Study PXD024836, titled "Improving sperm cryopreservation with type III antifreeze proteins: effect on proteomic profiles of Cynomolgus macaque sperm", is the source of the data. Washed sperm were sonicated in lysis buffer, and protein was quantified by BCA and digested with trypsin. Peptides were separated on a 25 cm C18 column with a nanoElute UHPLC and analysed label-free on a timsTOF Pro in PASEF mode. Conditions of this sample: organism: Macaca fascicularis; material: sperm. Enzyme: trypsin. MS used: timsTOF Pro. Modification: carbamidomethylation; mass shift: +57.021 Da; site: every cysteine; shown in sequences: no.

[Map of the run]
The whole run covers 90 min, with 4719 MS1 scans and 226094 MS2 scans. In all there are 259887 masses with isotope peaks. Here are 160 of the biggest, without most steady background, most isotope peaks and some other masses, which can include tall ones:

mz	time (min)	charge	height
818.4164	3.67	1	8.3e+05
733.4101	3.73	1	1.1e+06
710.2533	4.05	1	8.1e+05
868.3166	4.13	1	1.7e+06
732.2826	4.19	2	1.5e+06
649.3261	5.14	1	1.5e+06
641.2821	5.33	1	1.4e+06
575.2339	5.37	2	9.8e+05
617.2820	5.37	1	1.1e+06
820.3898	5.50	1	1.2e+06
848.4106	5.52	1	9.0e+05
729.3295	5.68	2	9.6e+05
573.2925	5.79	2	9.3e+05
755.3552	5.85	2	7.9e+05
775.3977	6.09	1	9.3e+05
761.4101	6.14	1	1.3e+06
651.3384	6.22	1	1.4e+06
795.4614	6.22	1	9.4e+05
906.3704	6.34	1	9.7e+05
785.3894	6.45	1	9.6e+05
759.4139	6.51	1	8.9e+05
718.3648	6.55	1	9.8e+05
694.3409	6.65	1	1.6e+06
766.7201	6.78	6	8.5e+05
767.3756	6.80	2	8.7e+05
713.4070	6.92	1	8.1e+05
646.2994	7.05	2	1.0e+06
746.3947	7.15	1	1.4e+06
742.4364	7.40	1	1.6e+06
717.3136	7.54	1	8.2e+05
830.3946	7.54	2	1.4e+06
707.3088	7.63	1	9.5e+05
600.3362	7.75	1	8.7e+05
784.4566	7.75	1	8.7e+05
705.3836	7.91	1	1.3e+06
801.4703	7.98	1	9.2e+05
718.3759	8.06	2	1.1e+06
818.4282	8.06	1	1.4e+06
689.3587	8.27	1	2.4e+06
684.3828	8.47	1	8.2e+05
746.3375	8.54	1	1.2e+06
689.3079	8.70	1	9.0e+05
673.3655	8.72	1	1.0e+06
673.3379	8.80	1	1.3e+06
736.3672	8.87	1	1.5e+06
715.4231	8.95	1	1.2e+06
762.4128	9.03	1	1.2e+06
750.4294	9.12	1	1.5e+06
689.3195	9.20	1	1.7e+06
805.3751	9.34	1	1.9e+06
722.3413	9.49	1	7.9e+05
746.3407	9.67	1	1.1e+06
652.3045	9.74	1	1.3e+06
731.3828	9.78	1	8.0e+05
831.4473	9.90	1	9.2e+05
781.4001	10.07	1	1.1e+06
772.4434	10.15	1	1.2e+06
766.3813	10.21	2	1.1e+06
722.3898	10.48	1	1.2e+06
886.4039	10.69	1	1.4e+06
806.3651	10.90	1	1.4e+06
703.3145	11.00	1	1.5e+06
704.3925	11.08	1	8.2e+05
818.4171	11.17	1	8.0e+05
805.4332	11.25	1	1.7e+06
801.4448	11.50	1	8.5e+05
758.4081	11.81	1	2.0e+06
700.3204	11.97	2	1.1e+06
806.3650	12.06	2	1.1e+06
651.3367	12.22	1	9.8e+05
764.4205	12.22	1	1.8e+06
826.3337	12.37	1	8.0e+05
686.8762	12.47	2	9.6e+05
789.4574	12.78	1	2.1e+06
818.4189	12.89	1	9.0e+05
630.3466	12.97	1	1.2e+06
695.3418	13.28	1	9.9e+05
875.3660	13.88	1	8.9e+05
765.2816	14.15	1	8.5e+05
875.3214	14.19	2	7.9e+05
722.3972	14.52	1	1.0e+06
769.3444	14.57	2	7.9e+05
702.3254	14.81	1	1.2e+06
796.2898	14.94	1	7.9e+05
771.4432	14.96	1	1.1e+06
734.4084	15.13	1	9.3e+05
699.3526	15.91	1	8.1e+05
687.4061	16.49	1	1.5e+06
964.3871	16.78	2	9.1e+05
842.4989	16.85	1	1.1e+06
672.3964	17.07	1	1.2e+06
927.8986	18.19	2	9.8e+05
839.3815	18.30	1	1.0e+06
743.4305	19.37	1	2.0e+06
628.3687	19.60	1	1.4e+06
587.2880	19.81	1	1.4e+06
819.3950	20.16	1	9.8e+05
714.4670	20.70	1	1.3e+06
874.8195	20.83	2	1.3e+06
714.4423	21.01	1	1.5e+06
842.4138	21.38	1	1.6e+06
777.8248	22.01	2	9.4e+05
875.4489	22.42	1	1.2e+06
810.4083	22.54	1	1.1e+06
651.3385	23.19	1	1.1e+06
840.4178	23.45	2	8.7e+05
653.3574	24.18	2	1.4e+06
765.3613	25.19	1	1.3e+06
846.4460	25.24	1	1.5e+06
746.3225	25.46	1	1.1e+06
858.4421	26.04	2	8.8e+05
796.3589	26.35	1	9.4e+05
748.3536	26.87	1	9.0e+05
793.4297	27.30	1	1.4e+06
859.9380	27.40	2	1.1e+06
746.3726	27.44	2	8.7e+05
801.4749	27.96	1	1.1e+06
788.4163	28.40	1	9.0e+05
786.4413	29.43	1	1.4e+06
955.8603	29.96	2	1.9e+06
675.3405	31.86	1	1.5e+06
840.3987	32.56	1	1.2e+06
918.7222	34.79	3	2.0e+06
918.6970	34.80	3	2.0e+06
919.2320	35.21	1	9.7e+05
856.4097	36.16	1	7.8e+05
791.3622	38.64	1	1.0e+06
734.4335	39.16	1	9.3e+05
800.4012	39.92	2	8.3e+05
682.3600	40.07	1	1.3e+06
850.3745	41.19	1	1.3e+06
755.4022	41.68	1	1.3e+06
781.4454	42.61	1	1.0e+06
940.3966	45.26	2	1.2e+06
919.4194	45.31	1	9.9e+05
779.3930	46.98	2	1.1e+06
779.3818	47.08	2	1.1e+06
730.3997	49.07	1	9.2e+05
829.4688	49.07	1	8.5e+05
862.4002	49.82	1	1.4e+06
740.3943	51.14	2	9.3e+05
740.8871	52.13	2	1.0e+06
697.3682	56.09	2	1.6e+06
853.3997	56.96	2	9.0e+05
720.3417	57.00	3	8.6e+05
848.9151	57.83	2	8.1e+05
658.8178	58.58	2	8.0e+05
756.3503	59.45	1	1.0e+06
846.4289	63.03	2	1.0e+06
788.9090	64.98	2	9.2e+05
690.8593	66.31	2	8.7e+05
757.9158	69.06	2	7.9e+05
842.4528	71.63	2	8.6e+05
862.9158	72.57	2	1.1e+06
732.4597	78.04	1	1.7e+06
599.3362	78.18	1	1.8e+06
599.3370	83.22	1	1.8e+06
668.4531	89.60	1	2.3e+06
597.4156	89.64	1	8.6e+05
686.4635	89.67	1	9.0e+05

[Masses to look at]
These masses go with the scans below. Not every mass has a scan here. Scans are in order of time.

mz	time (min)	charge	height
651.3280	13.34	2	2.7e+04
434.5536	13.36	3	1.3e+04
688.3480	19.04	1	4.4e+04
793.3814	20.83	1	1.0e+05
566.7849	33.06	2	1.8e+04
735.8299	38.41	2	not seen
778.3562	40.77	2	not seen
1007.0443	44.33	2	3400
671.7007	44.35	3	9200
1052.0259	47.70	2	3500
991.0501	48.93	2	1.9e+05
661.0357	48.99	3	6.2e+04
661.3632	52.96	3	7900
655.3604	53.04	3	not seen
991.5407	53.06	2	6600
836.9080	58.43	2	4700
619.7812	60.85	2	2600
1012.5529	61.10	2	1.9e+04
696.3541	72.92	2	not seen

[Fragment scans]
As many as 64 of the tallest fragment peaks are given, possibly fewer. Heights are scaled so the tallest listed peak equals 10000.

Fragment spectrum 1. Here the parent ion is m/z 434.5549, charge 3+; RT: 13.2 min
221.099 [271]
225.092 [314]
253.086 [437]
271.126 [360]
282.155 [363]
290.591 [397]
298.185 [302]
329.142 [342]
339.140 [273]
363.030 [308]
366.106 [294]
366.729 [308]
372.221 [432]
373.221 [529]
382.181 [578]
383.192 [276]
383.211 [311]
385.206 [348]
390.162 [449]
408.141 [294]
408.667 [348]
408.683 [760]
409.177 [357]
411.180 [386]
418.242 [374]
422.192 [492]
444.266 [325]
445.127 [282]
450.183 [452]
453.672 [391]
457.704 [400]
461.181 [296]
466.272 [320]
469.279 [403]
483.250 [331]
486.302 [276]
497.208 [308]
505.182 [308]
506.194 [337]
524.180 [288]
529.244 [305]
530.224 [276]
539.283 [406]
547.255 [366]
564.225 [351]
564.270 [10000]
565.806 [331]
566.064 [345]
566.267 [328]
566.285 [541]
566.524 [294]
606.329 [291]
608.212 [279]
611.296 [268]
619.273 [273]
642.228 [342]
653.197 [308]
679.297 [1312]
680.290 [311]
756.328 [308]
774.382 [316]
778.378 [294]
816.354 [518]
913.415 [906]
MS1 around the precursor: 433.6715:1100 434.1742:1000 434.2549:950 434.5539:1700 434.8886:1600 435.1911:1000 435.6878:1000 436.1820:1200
Rank 1: KLFPHDPYER
Confidence: high, 90%
Fragment annotation:
564.270: y4
679.297: y5
816.354: y6
408.683: y6^2+
913.415: y7
486.302: b4
372.221: b3-17
469.279: b4-17
606.329: b5-17
382.181: int. FPH
390.162: int. PYE
497.208: int. FPHD

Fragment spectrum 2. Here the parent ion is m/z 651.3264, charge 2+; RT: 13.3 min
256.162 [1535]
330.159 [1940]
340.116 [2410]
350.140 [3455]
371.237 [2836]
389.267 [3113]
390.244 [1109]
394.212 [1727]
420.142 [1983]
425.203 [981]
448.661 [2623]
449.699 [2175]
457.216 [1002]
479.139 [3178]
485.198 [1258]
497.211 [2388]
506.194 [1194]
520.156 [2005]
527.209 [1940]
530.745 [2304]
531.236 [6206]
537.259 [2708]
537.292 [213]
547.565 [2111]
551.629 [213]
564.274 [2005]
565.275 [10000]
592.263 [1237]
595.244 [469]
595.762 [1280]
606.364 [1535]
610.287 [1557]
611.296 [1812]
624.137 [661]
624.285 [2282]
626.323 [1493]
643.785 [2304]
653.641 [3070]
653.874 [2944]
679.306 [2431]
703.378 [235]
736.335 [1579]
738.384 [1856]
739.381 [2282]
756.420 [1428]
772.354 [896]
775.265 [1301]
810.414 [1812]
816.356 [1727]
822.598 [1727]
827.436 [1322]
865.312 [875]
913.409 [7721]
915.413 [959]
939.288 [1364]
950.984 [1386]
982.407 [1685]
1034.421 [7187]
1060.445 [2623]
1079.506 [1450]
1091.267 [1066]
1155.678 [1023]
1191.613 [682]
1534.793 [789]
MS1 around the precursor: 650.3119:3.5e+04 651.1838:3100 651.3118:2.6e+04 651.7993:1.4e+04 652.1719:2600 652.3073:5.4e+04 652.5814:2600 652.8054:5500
Same neutral mass as scan 1, in a different charge state and at about the same time. Recurring here: that scan's y4, y5, y6 and y7.
Rank 1: KLFPHDPYER
Confidence: high, 90%
Fragment annotation:
564.274: y4
679.306: y5
816.356: y6
913.409: y7
457.216: y7^2+
530.745: y8^2+
738.384: b6
371.237: b3-18

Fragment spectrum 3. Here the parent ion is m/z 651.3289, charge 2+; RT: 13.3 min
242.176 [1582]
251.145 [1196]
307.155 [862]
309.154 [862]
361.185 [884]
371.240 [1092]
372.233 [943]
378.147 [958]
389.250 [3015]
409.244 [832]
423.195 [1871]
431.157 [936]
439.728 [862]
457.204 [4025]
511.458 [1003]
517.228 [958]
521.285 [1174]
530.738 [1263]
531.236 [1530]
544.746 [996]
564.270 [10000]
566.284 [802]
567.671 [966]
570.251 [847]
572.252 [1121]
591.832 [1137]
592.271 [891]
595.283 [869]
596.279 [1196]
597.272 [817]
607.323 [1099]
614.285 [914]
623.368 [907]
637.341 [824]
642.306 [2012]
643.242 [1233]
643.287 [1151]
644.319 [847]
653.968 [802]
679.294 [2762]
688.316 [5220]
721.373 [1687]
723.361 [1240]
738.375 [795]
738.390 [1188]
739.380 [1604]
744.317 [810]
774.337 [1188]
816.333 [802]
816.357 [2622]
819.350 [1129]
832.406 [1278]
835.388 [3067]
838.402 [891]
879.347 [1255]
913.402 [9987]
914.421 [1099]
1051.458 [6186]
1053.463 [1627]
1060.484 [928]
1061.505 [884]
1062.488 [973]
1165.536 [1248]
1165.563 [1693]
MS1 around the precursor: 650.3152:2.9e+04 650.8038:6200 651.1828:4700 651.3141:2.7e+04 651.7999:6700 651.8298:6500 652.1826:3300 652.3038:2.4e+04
The same neutral mass as scan 1, at another charge and at about the same time. Recurring here: scan 1's y4, y5, y6 and y7.
Rank 1: KLFPHDPYER
Confidence: very high, 98%
Fragment annotation:
564.270: y4
679.294: y5
816.357: y6
913.402: y7
457.204: y7^2+
1060.484: y8
530.738: y8^2+
389.250: b3
623.368: b5
738.390: b6
371.240: b3-18
721.373: b6-17
361.185: b6-17^2+
531.236: y8^2+ iso1
Apparently also in the isolation window: HLDTFPTEADR, 2+, precursor 651.30. Ions: b2 251.145, b5 614.285, y6 688.316, y7 835.388, y9 1051.458

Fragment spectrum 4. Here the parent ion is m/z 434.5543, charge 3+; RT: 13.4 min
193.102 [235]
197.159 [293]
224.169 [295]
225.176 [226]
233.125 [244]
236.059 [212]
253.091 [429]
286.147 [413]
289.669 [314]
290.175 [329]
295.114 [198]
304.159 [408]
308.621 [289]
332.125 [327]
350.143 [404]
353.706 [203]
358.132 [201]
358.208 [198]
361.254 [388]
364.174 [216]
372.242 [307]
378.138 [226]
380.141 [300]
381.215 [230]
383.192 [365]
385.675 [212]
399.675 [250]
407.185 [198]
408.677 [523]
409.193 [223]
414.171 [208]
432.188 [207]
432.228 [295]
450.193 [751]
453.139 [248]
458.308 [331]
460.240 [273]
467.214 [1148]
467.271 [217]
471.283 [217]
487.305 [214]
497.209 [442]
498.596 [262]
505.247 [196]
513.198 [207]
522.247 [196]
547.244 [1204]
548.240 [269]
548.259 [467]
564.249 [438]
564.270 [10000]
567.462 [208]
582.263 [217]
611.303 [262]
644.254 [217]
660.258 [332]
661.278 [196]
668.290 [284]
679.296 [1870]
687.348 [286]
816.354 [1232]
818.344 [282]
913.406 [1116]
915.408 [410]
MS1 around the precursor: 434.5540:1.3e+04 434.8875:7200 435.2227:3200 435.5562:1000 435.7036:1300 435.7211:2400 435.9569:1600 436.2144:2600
Same precursor as scan 1 and at about the same time. Shared peaks include that scan's y4, y5, y6, y6^2+ and y7.
Rank 1: KLFPHDPYER
Confidence: very high, 99%
Fragment annotation:
304.159: y2
467.214: y3
564.270: y4
679.296: y5
816.354: y6
408.677: y6^2+
913.406: y7
286.147: y2-18
450.193: y3-17
547.244: y4-17
399.675: y6-18^2+
361.254: a3
253.091: int. HD
350.143: int. PHD
358.208: int. LFP
497.209: int. FPHD

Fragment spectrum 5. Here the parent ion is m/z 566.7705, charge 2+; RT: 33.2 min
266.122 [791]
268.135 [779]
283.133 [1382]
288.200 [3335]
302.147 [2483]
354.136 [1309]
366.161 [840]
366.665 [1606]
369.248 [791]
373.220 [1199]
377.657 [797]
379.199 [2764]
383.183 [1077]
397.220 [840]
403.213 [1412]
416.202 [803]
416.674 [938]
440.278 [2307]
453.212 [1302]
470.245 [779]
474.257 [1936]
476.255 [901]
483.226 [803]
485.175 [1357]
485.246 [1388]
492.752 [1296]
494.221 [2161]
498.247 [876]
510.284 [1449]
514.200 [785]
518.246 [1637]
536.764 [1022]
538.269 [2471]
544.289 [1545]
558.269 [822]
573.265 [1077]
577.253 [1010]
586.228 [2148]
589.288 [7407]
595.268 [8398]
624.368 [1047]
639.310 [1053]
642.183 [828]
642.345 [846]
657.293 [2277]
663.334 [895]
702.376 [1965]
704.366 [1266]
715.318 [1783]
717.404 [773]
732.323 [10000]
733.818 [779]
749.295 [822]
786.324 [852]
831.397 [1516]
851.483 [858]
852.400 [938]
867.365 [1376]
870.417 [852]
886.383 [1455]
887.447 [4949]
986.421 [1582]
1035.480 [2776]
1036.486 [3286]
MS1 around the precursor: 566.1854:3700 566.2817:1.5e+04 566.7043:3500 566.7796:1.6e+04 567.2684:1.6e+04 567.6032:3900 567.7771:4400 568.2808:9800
Rank 1: PGFVHTDMTK
Confidence: very high, 99%
Fragment annotation:
379.199: y3
494.221: y4
595.268: y5
732.323: y6
366.665: y6^2+
831.397: y7
416.202: y7^2+
1035.480: y9
518.246: y9^2+
302.147: b3
538.269: b5
639.310: b6
986.421: b9
577.253: y5-18
867.365: b8-18
354.136: int. HTD
485.175: int. HTDM
485.246: int. FVHT
1036.486: y9 iso1

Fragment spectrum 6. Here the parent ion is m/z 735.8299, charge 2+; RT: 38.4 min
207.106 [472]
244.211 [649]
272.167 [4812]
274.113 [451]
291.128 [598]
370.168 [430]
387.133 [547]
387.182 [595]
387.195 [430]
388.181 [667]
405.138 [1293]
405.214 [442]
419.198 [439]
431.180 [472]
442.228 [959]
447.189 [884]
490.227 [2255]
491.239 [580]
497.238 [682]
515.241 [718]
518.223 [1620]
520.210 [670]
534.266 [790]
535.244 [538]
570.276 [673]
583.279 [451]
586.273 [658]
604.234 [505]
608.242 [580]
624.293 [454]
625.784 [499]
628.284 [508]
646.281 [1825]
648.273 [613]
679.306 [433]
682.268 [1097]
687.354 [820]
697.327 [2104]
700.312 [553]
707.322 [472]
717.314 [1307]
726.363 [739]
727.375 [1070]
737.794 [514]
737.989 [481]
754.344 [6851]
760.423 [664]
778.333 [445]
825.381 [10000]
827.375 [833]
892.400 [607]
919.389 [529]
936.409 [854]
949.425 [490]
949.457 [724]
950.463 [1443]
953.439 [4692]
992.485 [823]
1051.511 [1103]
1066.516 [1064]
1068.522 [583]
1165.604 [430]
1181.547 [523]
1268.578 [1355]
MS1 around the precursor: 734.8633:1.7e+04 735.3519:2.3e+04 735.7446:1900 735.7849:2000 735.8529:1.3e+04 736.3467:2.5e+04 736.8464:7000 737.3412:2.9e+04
Rank 1: AMSDLQAGYFDPR
Confidence: very high, 99%
Fragment annotation:
272.167: y2
387.195: y3
534.266: y4
697.327: y5
754.344: y6
825.381: y7
953.439: y8
1066.516: y9
1181.547: y10
1268.578: y11
700.312: y12^2+
405.138: b4
518.223: b5
646.281: b6
717.314: b7
370.168: y3-17
936.409: y8-17
625.784: y11-18^2+
387.133: b4-18
919.389: b9-18
490.227: a5
447.189: int. MSDL

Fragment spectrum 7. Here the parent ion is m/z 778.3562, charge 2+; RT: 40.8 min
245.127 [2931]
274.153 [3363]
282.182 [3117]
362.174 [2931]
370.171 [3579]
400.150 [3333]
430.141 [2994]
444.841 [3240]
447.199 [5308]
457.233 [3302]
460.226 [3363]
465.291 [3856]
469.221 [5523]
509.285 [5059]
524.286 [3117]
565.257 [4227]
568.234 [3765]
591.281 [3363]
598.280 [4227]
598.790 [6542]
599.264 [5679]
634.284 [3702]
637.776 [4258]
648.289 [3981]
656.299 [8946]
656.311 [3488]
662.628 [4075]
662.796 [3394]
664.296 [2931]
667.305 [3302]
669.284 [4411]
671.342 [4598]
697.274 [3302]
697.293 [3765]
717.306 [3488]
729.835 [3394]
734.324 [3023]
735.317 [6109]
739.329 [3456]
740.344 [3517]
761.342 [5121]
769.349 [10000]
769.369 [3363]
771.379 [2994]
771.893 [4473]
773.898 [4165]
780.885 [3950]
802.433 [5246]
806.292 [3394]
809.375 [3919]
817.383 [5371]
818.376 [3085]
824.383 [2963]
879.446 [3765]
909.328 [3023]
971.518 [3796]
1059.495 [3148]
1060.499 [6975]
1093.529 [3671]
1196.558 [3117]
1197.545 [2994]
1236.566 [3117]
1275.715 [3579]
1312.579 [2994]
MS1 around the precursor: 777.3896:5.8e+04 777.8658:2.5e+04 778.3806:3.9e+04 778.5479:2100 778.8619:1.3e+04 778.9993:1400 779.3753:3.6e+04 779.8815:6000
Rank 1: PFDHAESTYGLYR
Confidence: very high, 99%
Fragment annotation:
671.342: y5
1059.495: y9
1196.558: y10
598.790: y10^2+
656.299: y11^2+
729.835: y12^2+
245.127: b2
697.293: b6
769.349: precursor-18^2+

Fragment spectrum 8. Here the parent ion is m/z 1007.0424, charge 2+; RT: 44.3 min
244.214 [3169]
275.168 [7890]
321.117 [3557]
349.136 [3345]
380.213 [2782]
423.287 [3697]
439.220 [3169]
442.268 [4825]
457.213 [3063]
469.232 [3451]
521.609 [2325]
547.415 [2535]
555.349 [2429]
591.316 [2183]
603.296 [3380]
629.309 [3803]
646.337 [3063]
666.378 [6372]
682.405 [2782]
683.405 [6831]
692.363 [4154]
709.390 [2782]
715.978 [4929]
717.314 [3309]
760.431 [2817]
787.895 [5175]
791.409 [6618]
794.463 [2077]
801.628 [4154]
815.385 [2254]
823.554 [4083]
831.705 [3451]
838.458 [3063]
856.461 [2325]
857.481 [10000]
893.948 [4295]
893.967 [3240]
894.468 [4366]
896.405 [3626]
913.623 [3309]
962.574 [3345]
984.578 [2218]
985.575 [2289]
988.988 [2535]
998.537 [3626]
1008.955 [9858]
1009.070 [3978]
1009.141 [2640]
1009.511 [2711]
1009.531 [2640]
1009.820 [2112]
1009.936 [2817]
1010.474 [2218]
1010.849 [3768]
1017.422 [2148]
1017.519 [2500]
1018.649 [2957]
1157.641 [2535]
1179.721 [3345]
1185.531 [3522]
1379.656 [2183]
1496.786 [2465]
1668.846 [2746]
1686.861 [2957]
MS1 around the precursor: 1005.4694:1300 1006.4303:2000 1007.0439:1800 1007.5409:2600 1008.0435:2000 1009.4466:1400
Rank 1: LITINQQW[Dioxidation]KPIEELQK
Confidence: high, 85%
Other candidates: none of these - very low, 15%
Fragment annotation:
275.168: y2
646.337: y5
856.461: y7
984.578: y8
893.967: y14^2+
555.349: b5
683.405: b6
1157.641: b9
1496.786: b12
629.309: y5-17
838.458: y7-18
1668.846: y13-17
666.378: b6-17
998.537: precursor-17^2+
894.468: y14^2+ iso1
985.575: y8 iso1

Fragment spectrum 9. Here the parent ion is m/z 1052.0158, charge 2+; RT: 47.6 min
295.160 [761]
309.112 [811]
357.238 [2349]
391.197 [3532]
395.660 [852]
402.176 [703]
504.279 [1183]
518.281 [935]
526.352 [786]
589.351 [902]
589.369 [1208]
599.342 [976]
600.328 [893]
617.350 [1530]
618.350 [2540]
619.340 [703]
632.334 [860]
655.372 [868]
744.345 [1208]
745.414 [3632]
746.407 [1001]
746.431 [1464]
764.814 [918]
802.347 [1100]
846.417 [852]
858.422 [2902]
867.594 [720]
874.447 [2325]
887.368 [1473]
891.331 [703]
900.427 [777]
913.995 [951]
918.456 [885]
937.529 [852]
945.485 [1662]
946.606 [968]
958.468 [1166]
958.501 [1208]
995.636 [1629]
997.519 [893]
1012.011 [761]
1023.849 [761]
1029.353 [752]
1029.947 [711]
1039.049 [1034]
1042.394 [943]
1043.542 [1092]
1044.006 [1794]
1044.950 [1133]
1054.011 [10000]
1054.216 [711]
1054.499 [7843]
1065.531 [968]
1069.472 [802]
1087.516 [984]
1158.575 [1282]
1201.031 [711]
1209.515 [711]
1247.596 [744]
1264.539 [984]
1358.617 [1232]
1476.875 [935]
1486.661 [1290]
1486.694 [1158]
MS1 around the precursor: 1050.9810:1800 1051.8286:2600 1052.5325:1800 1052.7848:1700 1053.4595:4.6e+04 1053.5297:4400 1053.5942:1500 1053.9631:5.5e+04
Rank 1: YQVLLQEAAETQENELPK
Confidence: high, 90%
Fragment annotation:
600.328: y5
958.468: y8
1087.516: y9
1158.575: y10
1358.617: y12
1486.694: y13
391.197: b3
504.279: b4
617.350: b5
745.414: b6
874.447: b7
945.485: b8
599.342: b5-18
589.369: a5

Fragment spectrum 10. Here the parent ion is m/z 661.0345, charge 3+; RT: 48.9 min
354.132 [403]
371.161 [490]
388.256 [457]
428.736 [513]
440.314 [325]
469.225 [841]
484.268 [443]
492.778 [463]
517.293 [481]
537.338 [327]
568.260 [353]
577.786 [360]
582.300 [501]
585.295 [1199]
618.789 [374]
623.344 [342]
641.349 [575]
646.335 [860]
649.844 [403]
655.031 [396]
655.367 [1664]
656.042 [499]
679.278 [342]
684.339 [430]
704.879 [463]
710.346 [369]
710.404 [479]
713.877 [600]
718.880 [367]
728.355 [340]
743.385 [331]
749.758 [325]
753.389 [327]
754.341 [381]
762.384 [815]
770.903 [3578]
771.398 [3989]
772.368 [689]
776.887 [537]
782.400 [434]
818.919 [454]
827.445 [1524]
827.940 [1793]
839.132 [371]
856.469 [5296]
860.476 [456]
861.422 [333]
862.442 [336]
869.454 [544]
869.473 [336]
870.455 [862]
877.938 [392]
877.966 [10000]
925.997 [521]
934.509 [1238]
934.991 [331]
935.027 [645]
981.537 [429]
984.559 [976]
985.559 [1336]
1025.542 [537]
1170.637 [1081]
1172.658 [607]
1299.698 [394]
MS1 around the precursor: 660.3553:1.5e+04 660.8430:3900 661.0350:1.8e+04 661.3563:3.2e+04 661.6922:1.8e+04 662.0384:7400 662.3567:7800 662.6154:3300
Against scan 8, the neutral mass is about 31.99 Da lighter. The peaks in common include scan 8's y5, y7 and y8. Moved by the same mass, divided by the ion's charge: that scan's y14^2+ to 877.966.
Rank 1: LITINQQWKPIEELQK
Confidence: very high, 99%
Fragment annotation:
388.256: y3
517.293: y4
646.335: y5
856.469: y7
428.736: y7^2+
984.559: y8
1170.637: y9
713.877: y11^2+
770.903: y12^2+
827.445: y13^2+
877.966: y14^2+
934.509: y15^2+
623.344: y15^3+
484.268: y8-17^2+
704.879: y11-18^2+
762.384: y12-17^2+
869.454: y14-17^2+
925.997: y15-17^2+
537.338: b5-18
655.031: precursor-18^3+
655.367: precursor-17^3+
371.161: int. NQQ
469.225: int. PIEE
771.398: y12^2+ iso1
827.940: y13^2+ iso1

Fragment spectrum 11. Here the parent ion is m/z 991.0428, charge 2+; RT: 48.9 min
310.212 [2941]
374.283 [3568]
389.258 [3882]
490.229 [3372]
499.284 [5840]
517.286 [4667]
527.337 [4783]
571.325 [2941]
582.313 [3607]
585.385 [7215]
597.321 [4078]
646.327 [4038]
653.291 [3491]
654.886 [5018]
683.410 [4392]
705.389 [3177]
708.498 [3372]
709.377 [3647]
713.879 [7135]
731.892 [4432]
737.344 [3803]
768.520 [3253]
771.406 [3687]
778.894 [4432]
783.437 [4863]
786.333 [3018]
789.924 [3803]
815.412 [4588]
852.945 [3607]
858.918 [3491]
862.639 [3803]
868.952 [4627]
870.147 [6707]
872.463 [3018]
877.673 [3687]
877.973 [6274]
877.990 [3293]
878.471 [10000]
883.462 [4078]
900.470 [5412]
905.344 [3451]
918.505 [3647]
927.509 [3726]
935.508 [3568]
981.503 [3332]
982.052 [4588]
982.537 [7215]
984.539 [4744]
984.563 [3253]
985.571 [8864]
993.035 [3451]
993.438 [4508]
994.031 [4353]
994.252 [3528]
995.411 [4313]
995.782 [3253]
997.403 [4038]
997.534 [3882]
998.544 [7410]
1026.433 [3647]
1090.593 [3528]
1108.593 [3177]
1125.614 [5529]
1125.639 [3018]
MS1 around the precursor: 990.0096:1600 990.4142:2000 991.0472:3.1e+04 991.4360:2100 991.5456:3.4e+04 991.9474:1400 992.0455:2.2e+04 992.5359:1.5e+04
The same neutral mass as scan 10, at another charge and at about the same time. Shared peaks include that scan's y4, y5, y8, y11^2+ and y14^2+.
Rank 1: LITINQQWKPIEELQK
Confidence: high, 90%
Fragment annotation:
517.286: y4
646.327: y5
984.563: y8
713.879: y11^2+
877.973: y14^2+
683.410: b6
997.534: b8
1125.639: b9
499.284: y4-18
868.952: y14-18^2+
310.212: b3-18
1108.593: b9-17
982.052: precursor-18^2+
982.537: precursor-17^2+
878.471: y14^2+ iso1

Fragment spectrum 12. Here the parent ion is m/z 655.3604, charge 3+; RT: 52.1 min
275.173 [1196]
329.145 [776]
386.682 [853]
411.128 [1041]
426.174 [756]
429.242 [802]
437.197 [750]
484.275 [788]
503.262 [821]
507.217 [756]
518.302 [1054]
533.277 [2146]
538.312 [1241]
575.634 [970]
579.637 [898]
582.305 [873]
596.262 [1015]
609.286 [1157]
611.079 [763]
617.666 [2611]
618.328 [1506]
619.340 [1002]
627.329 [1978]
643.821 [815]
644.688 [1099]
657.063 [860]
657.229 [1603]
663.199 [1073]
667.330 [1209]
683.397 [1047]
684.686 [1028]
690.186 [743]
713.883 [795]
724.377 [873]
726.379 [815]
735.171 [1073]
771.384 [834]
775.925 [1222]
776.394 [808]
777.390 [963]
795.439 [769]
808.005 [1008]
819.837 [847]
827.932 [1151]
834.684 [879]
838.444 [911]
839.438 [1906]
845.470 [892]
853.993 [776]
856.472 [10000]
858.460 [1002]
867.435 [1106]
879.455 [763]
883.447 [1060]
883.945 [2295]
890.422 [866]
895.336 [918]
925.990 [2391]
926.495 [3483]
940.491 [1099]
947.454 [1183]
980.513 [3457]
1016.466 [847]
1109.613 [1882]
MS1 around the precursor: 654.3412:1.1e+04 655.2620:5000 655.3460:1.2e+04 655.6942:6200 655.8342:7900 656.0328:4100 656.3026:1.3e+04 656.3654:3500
Rank 1: not identified

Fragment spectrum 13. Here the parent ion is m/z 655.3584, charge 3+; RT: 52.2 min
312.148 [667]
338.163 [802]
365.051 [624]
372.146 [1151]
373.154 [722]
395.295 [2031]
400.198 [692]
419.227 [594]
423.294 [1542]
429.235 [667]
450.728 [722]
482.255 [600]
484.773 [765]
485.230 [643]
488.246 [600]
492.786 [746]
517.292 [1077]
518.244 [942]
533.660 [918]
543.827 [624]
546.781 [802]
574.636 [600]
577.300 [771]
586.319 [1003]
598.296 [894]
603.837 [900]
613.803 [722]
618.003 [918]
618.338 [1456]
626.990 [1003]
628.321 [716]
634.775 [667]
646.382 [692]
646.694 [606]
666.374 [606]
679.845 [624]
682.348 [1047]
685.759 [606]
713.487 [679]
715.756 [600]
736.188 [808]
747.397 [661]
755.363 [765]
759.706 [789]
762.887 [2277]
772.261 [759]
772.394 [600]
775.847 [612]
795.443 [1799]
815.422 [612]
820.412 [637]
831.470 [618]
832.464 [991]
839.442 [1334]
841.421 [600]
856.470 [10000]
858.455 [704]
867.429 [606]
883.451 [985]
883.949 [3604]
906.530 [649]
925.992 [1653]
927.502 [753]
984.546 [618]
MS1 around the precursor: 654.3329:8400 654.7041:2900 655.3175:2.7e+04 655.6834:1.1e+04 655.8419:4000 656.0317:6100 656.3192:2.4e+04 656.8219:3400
Rank 1: LITIN[Ammonia-loss]QQWKPIEELQK
Confidence: very low, 15%
Other candidates: LITINQQ[Ammonia-loss]WKPIEELQK - very low, 10%; LITINQ[Ammonia-loss]QWKPIEELQK - very low, 10%; none of these - moderate, 65%
Fragment annotation (top candidate):
517.292: y4
856.470: y7
492.786: y8^2+
925.992: y15^2+
666.374: b6
628.321: y5-18
839.442: y7-17
423.294: b4-18

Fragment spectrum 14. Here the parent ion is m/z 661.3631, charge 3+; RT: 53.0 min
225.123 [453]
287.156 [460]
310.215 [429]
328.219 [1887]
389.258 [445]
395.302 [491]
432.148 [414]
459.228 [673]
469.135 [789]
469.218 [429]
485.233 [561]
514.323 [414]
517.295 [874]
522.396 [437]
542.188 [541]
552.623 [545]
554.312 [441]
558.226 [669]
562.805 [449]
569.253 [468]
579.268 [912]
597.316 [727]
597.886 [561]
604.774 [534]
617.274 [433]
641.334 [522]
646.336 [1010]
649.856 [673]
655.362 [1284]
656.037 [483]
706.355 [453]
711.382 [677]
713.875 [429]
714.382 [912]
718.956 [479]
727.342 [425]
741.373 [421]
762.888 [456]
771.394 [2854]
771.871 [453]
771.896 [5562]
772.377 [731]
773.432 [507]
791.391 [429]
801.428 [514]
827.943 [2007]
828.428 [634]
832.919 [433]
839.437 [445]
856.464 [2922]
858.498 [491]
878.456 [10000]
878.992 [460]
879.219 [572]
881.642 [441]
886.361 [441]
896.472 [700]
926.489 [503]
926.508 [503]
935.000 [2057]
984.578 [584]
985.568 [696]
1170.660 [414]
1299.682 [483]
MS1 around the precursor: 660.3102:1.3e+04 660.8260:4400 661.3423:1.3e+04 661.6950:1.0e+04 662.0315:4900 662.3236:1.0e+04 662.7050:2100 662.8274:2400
Against scan 10, this peptide measures about 0.99 Da heavier. The peaks in common include that scan's y4, y5, y7, y8, y9 and y11^2+. Moved by the same mass, divided by the ion's charge: scan 10's y12^2+ to 771.394, y13^2+ to 827.943, y14^2+ to 878.456, y15^2+ to 935.000.
Rank 1: LITIN[Deamidated]QQWKPIEELQK
Confidence: low, 50%
Other candidates: LITINQ[Deamidated]QWKPIEELQK - very low, 25%; LITINQQ[Deamidated]WKPIEELQK - very low, 25%
Fragment annotation (top candidate):
517.295: y4
646.336: y5
856.464: y7
984.578: y8
1170.660: y9
649.856: y10^2+
713.875: y11^2+
771.394: y12^2+
827.943: y13^2+
878.456: y14^2+
935.000: y15^2+
328.219: b3
839.437: y7-17
641.334: y10-17^2+
762.888: y12-17^2+
926.489: y15-17^2+
310.215: b3-18
655.362: precursor-18^3+
485.233: int. IN[Deamidated]QQ
558.226: int. N[Deamidated]QQW

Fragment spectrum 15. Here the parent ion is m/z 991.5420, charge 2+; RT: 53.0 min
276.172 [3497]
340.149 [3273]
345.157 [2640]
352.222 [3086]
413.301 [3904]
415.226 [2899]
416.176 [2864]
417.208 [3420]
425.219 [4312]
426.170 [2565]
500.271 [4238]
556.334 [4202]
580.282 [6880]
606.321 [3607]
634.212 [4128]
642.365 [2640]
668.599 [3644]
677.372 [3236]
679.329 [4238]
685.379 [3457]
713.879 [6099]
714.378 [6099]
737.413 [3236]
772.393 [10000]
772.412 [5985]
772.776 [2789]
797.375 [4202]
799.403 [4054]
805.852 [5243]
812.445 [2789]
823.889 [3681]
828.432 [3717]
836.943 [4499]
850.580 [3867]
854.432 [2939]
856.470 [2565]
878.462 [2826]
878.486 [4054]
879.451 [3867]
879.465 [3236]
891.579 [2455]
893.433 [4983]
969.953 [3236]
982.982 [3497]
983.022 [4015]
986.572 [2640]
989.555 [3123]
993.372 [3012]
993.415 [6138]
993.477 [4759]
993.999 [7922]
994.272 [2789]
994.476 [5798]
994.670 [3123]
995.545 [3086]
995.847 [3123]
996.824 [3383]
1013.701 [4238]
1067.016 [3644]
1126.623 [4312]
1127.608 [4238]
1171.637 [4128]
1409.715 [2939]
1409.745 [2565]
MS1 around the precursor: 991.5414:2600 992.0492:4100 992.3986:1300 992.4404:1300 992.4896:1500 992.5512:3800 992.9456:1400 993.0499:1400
Rank 1: no confident match

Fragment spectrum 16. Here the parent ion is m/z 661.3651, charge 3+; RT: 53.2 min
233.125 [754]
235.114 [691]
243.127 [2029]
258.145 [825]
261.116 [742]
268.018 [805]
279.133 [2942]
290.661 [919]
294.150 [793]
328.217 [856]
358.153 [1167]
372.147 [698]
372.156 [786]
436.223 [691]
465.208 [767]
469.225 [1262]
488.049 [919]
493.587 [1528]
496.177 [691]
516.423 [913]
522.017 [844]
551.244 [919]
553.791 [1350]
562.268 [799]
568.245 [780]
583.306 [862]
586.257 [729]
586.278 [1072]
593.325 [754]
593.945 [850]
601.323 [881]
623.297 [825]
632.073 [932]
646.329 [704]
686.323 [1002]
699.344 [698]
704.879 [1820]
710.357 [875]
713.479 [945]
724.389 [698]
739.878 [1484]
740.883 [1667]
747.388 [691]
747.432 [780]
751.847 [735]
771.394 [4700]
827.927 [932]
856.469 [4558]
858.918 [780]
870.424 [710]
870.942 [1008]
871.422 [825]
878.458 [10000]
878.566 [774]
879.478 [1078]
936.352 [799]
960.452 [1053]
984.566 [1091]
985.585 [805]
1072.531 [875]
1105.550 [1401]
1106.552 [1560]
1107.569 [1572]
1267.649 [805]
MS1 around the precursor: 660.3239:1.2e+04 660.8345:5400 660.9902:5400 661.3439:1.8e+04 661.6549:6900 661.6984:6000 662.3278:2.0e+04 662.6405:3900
Relative to scan 10, the neutral mass is about 0.99 Da heavier. Shared peaks include that scan's y5, y7 and y8. Moved by the same mass, divided by the ion's charge: that scan's y12^2+ to 771.394, y13^2+ to 827.927, y14^2+ to 878.458.
Rank 1: LITIN[Deamidated]QQWKPIEELQK
Confidence: low, 50%
Other candidates: LITINQ[Deamidated]QWKPIEELQK - very low, 20%; LITINQQ[Deamidated]WKPIEELQK - very low, 15%
Fragment annotation (top candidate):
646.329: y5
856.469: y7
984.566: y8
771.394: y12^2+
827.927: y13^2+
878.458: y14^2+
328.217: b3
258.145: y2-17
704.879: y11-18^2+
724.389: b12-18^2+
372.147: int. N[Deamidated]QQ
469.225: int. PIEE

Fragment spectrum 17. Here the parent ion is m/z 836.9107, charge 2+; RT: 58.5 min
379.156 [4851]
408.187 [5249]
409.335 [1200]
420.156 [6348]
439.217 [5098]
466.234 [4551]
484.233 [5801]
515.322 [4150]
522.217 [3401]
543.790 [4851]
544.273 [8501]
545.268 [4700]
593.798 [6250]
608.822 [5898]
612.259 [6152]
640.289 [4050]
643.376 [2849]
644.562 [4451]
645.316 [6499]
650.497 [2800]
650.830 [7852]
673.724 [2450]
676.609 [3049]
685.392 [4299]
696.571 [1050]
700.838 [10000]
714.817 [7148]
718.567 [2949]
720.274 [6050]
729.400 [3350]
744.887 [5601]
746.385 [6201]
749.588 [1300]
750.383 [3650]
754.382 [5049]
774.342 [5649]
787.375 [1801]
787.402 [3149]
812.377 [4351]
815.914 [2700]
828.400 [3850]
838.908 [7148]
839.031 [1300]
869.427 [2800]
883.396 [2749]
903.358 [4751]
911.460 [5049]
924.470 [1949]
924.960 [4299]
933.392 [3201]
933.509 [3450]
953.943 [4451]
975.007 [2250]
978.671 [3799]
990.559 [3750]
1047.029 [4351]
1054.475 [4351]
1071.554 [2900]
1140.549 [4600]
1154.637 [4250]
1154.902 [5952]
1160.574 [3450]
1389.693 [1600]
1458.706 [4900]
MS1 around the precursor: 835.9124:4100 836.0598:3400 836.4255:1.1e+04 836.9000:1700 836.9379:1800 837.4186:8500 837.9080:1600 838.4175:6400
Rank 1: unknown

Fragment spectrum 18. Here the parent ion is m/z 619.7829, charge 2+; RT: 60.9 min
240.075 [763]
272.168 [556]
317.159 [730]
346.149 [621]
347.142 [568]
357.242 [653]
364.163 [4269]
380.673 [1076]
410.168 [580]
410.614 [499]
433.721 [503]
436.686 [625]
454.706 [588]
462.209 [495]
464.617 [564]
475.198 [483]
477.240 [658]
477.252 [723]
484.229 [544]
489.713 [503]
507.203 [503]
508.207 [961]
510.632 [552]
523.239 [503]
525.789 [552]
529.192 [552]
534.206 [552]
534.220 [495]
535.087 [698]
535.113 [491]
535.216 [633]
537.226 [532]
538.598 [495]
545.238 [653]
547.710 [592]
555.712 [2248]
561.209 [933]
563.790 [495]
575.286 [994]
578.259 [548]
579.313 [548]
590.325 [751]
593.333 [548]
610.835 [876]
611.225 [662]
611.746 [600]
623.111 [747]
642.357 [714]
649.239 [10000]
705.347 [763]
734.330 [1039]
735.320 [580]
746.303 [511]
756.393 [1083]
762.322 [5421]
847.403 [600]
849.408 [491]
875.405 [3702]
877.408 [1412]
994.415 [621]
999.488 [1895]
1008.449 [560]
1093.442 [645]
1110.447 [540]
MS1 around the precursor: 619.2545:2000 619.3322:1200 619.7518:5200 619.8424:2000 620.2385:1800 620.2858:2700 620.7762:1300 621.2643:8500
Rank 1: not identified

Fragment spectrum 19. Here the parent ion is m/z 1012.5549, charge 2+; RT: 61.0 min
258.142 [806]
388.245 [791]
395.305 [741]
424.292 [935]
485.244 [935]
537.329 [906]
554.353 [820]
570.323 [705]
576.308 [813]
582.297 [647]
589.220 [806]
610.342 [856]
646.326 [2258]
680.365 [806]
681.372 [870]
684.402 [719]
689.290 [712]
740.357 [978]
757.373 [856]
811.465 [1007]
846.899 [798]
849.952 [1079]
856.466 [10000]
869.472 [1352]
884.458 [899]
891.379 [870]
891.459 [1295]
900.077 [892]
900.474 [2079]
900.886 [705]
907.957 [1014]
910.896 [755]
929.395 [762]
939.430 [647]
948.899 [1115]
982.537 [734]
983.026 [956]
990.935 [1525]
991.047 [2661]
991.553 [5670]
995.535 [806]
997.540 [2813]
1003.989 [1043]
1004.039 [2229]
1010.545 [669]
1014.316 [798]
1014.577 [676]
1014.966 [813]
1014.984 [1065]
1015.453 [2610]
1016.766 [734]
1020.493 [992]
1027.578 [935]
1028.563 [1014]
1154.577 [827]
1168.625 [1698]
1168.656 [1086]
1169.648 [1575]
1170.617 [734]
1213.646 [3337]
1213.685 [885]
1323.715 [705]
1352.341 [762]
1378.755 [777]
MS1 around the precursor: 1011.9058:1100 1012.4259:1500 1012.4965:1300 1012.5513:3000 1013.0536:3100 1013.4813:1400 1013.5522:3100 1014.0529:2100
Rank 1: LITINQQWK[Carbamyl]PIEELQK
Confidence: very low, 35%
Other candidates: none of these - moderate, 65%
Fragment annotation:
856.466: y7
1027.578: y8
1213.646: y9
811.465: b7
997.540: b8
1168.656: b9
258.142: y2-17
1010.545: y8-17
1323.715: y10-18
537.329: b5-18
576.308: b9-17^2+
681.372: b11-17^2+
1004.039: precursor-17^2+

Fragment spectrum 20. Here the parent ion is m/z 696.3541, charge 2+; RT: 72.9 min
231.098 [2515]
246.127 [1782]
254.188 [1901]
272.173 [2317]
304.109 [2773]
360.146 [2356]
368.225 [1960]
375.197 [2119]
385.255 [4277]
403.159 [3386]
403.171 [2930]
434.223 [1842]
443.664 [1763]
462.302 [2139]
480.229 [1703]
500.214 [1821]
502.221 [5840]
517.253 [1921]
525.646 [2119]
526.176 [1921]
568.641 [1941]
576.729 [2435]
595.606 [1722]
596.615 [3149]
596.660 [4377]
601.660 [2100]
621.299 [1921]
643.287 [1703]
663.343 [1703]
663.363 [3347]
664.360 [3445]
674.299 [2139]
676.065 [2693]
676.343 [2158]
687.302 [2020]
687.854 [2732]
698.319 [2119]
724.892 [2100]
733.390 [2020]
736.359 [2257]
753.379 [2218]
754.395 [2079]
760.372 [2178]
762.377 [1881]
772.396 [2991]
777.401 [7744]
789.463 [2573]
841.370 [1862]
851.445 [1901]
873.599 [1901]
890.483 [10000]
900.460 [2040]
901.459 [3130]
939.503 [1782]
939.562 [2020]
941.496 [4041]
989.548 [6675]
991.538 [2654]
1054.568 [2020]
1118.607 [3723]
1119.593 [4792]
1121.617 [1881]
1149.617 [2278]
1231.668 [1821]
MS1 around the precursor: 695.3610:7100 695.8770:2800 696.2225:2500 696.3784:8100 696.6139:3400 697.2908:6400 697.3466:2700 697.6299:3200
Rank 1: CLEVLNFMLPR
Confidence: very high, 99%
Fragment annotation:
272.173: y2
385.255: y3
663.363: y5
777.401: y6
890.483: y7
989.548: y8
1118.607: y9
1231.668: y10
403.159: b3
502.221: b4
368.225: y3-17
760.372: y6-17
246.127: a2
687.854: precursor-17^2+
375.197: int. LNF

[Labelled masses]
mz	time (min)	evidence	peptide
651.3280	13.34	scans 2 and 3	KLFPHDPYER
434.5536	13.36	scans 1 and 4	KLFPHDPYER
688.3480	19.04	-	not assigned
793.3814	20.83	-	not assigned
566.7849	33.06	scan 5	PGFVHTDMTK
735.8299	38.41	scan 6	AMSDLQAGYFDPR
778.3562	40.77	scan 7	PFDHAESTYGLYR
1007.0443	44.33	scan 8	LITINQQW[Dioxidation]KPIEELQK
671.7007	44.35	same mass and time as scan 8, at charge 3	LITINQQW[Dioxidation]KPIEELQK
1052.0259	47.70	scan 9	YQVLLQEAAETQENELPK
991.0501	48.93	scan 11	LITINQQWKPIEELQK
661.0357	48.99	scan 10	LITINQQWKPIEELQK
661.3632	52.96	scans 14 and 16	LITIN[Deamidated]QQWKPIEELQK (site uncertain)
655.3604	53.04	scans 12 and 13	LITIN[Ammonia-loss]QQWKPIEELQK (only a guess)
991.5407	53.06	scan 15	not assigned
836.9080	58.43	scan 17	not assigned
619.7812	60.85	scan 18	not assigned
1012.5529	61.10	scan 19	LITINQQWK[Carbamyl]PIEELQK (only a guess)
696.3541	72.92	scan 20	CLEVLNFMLPR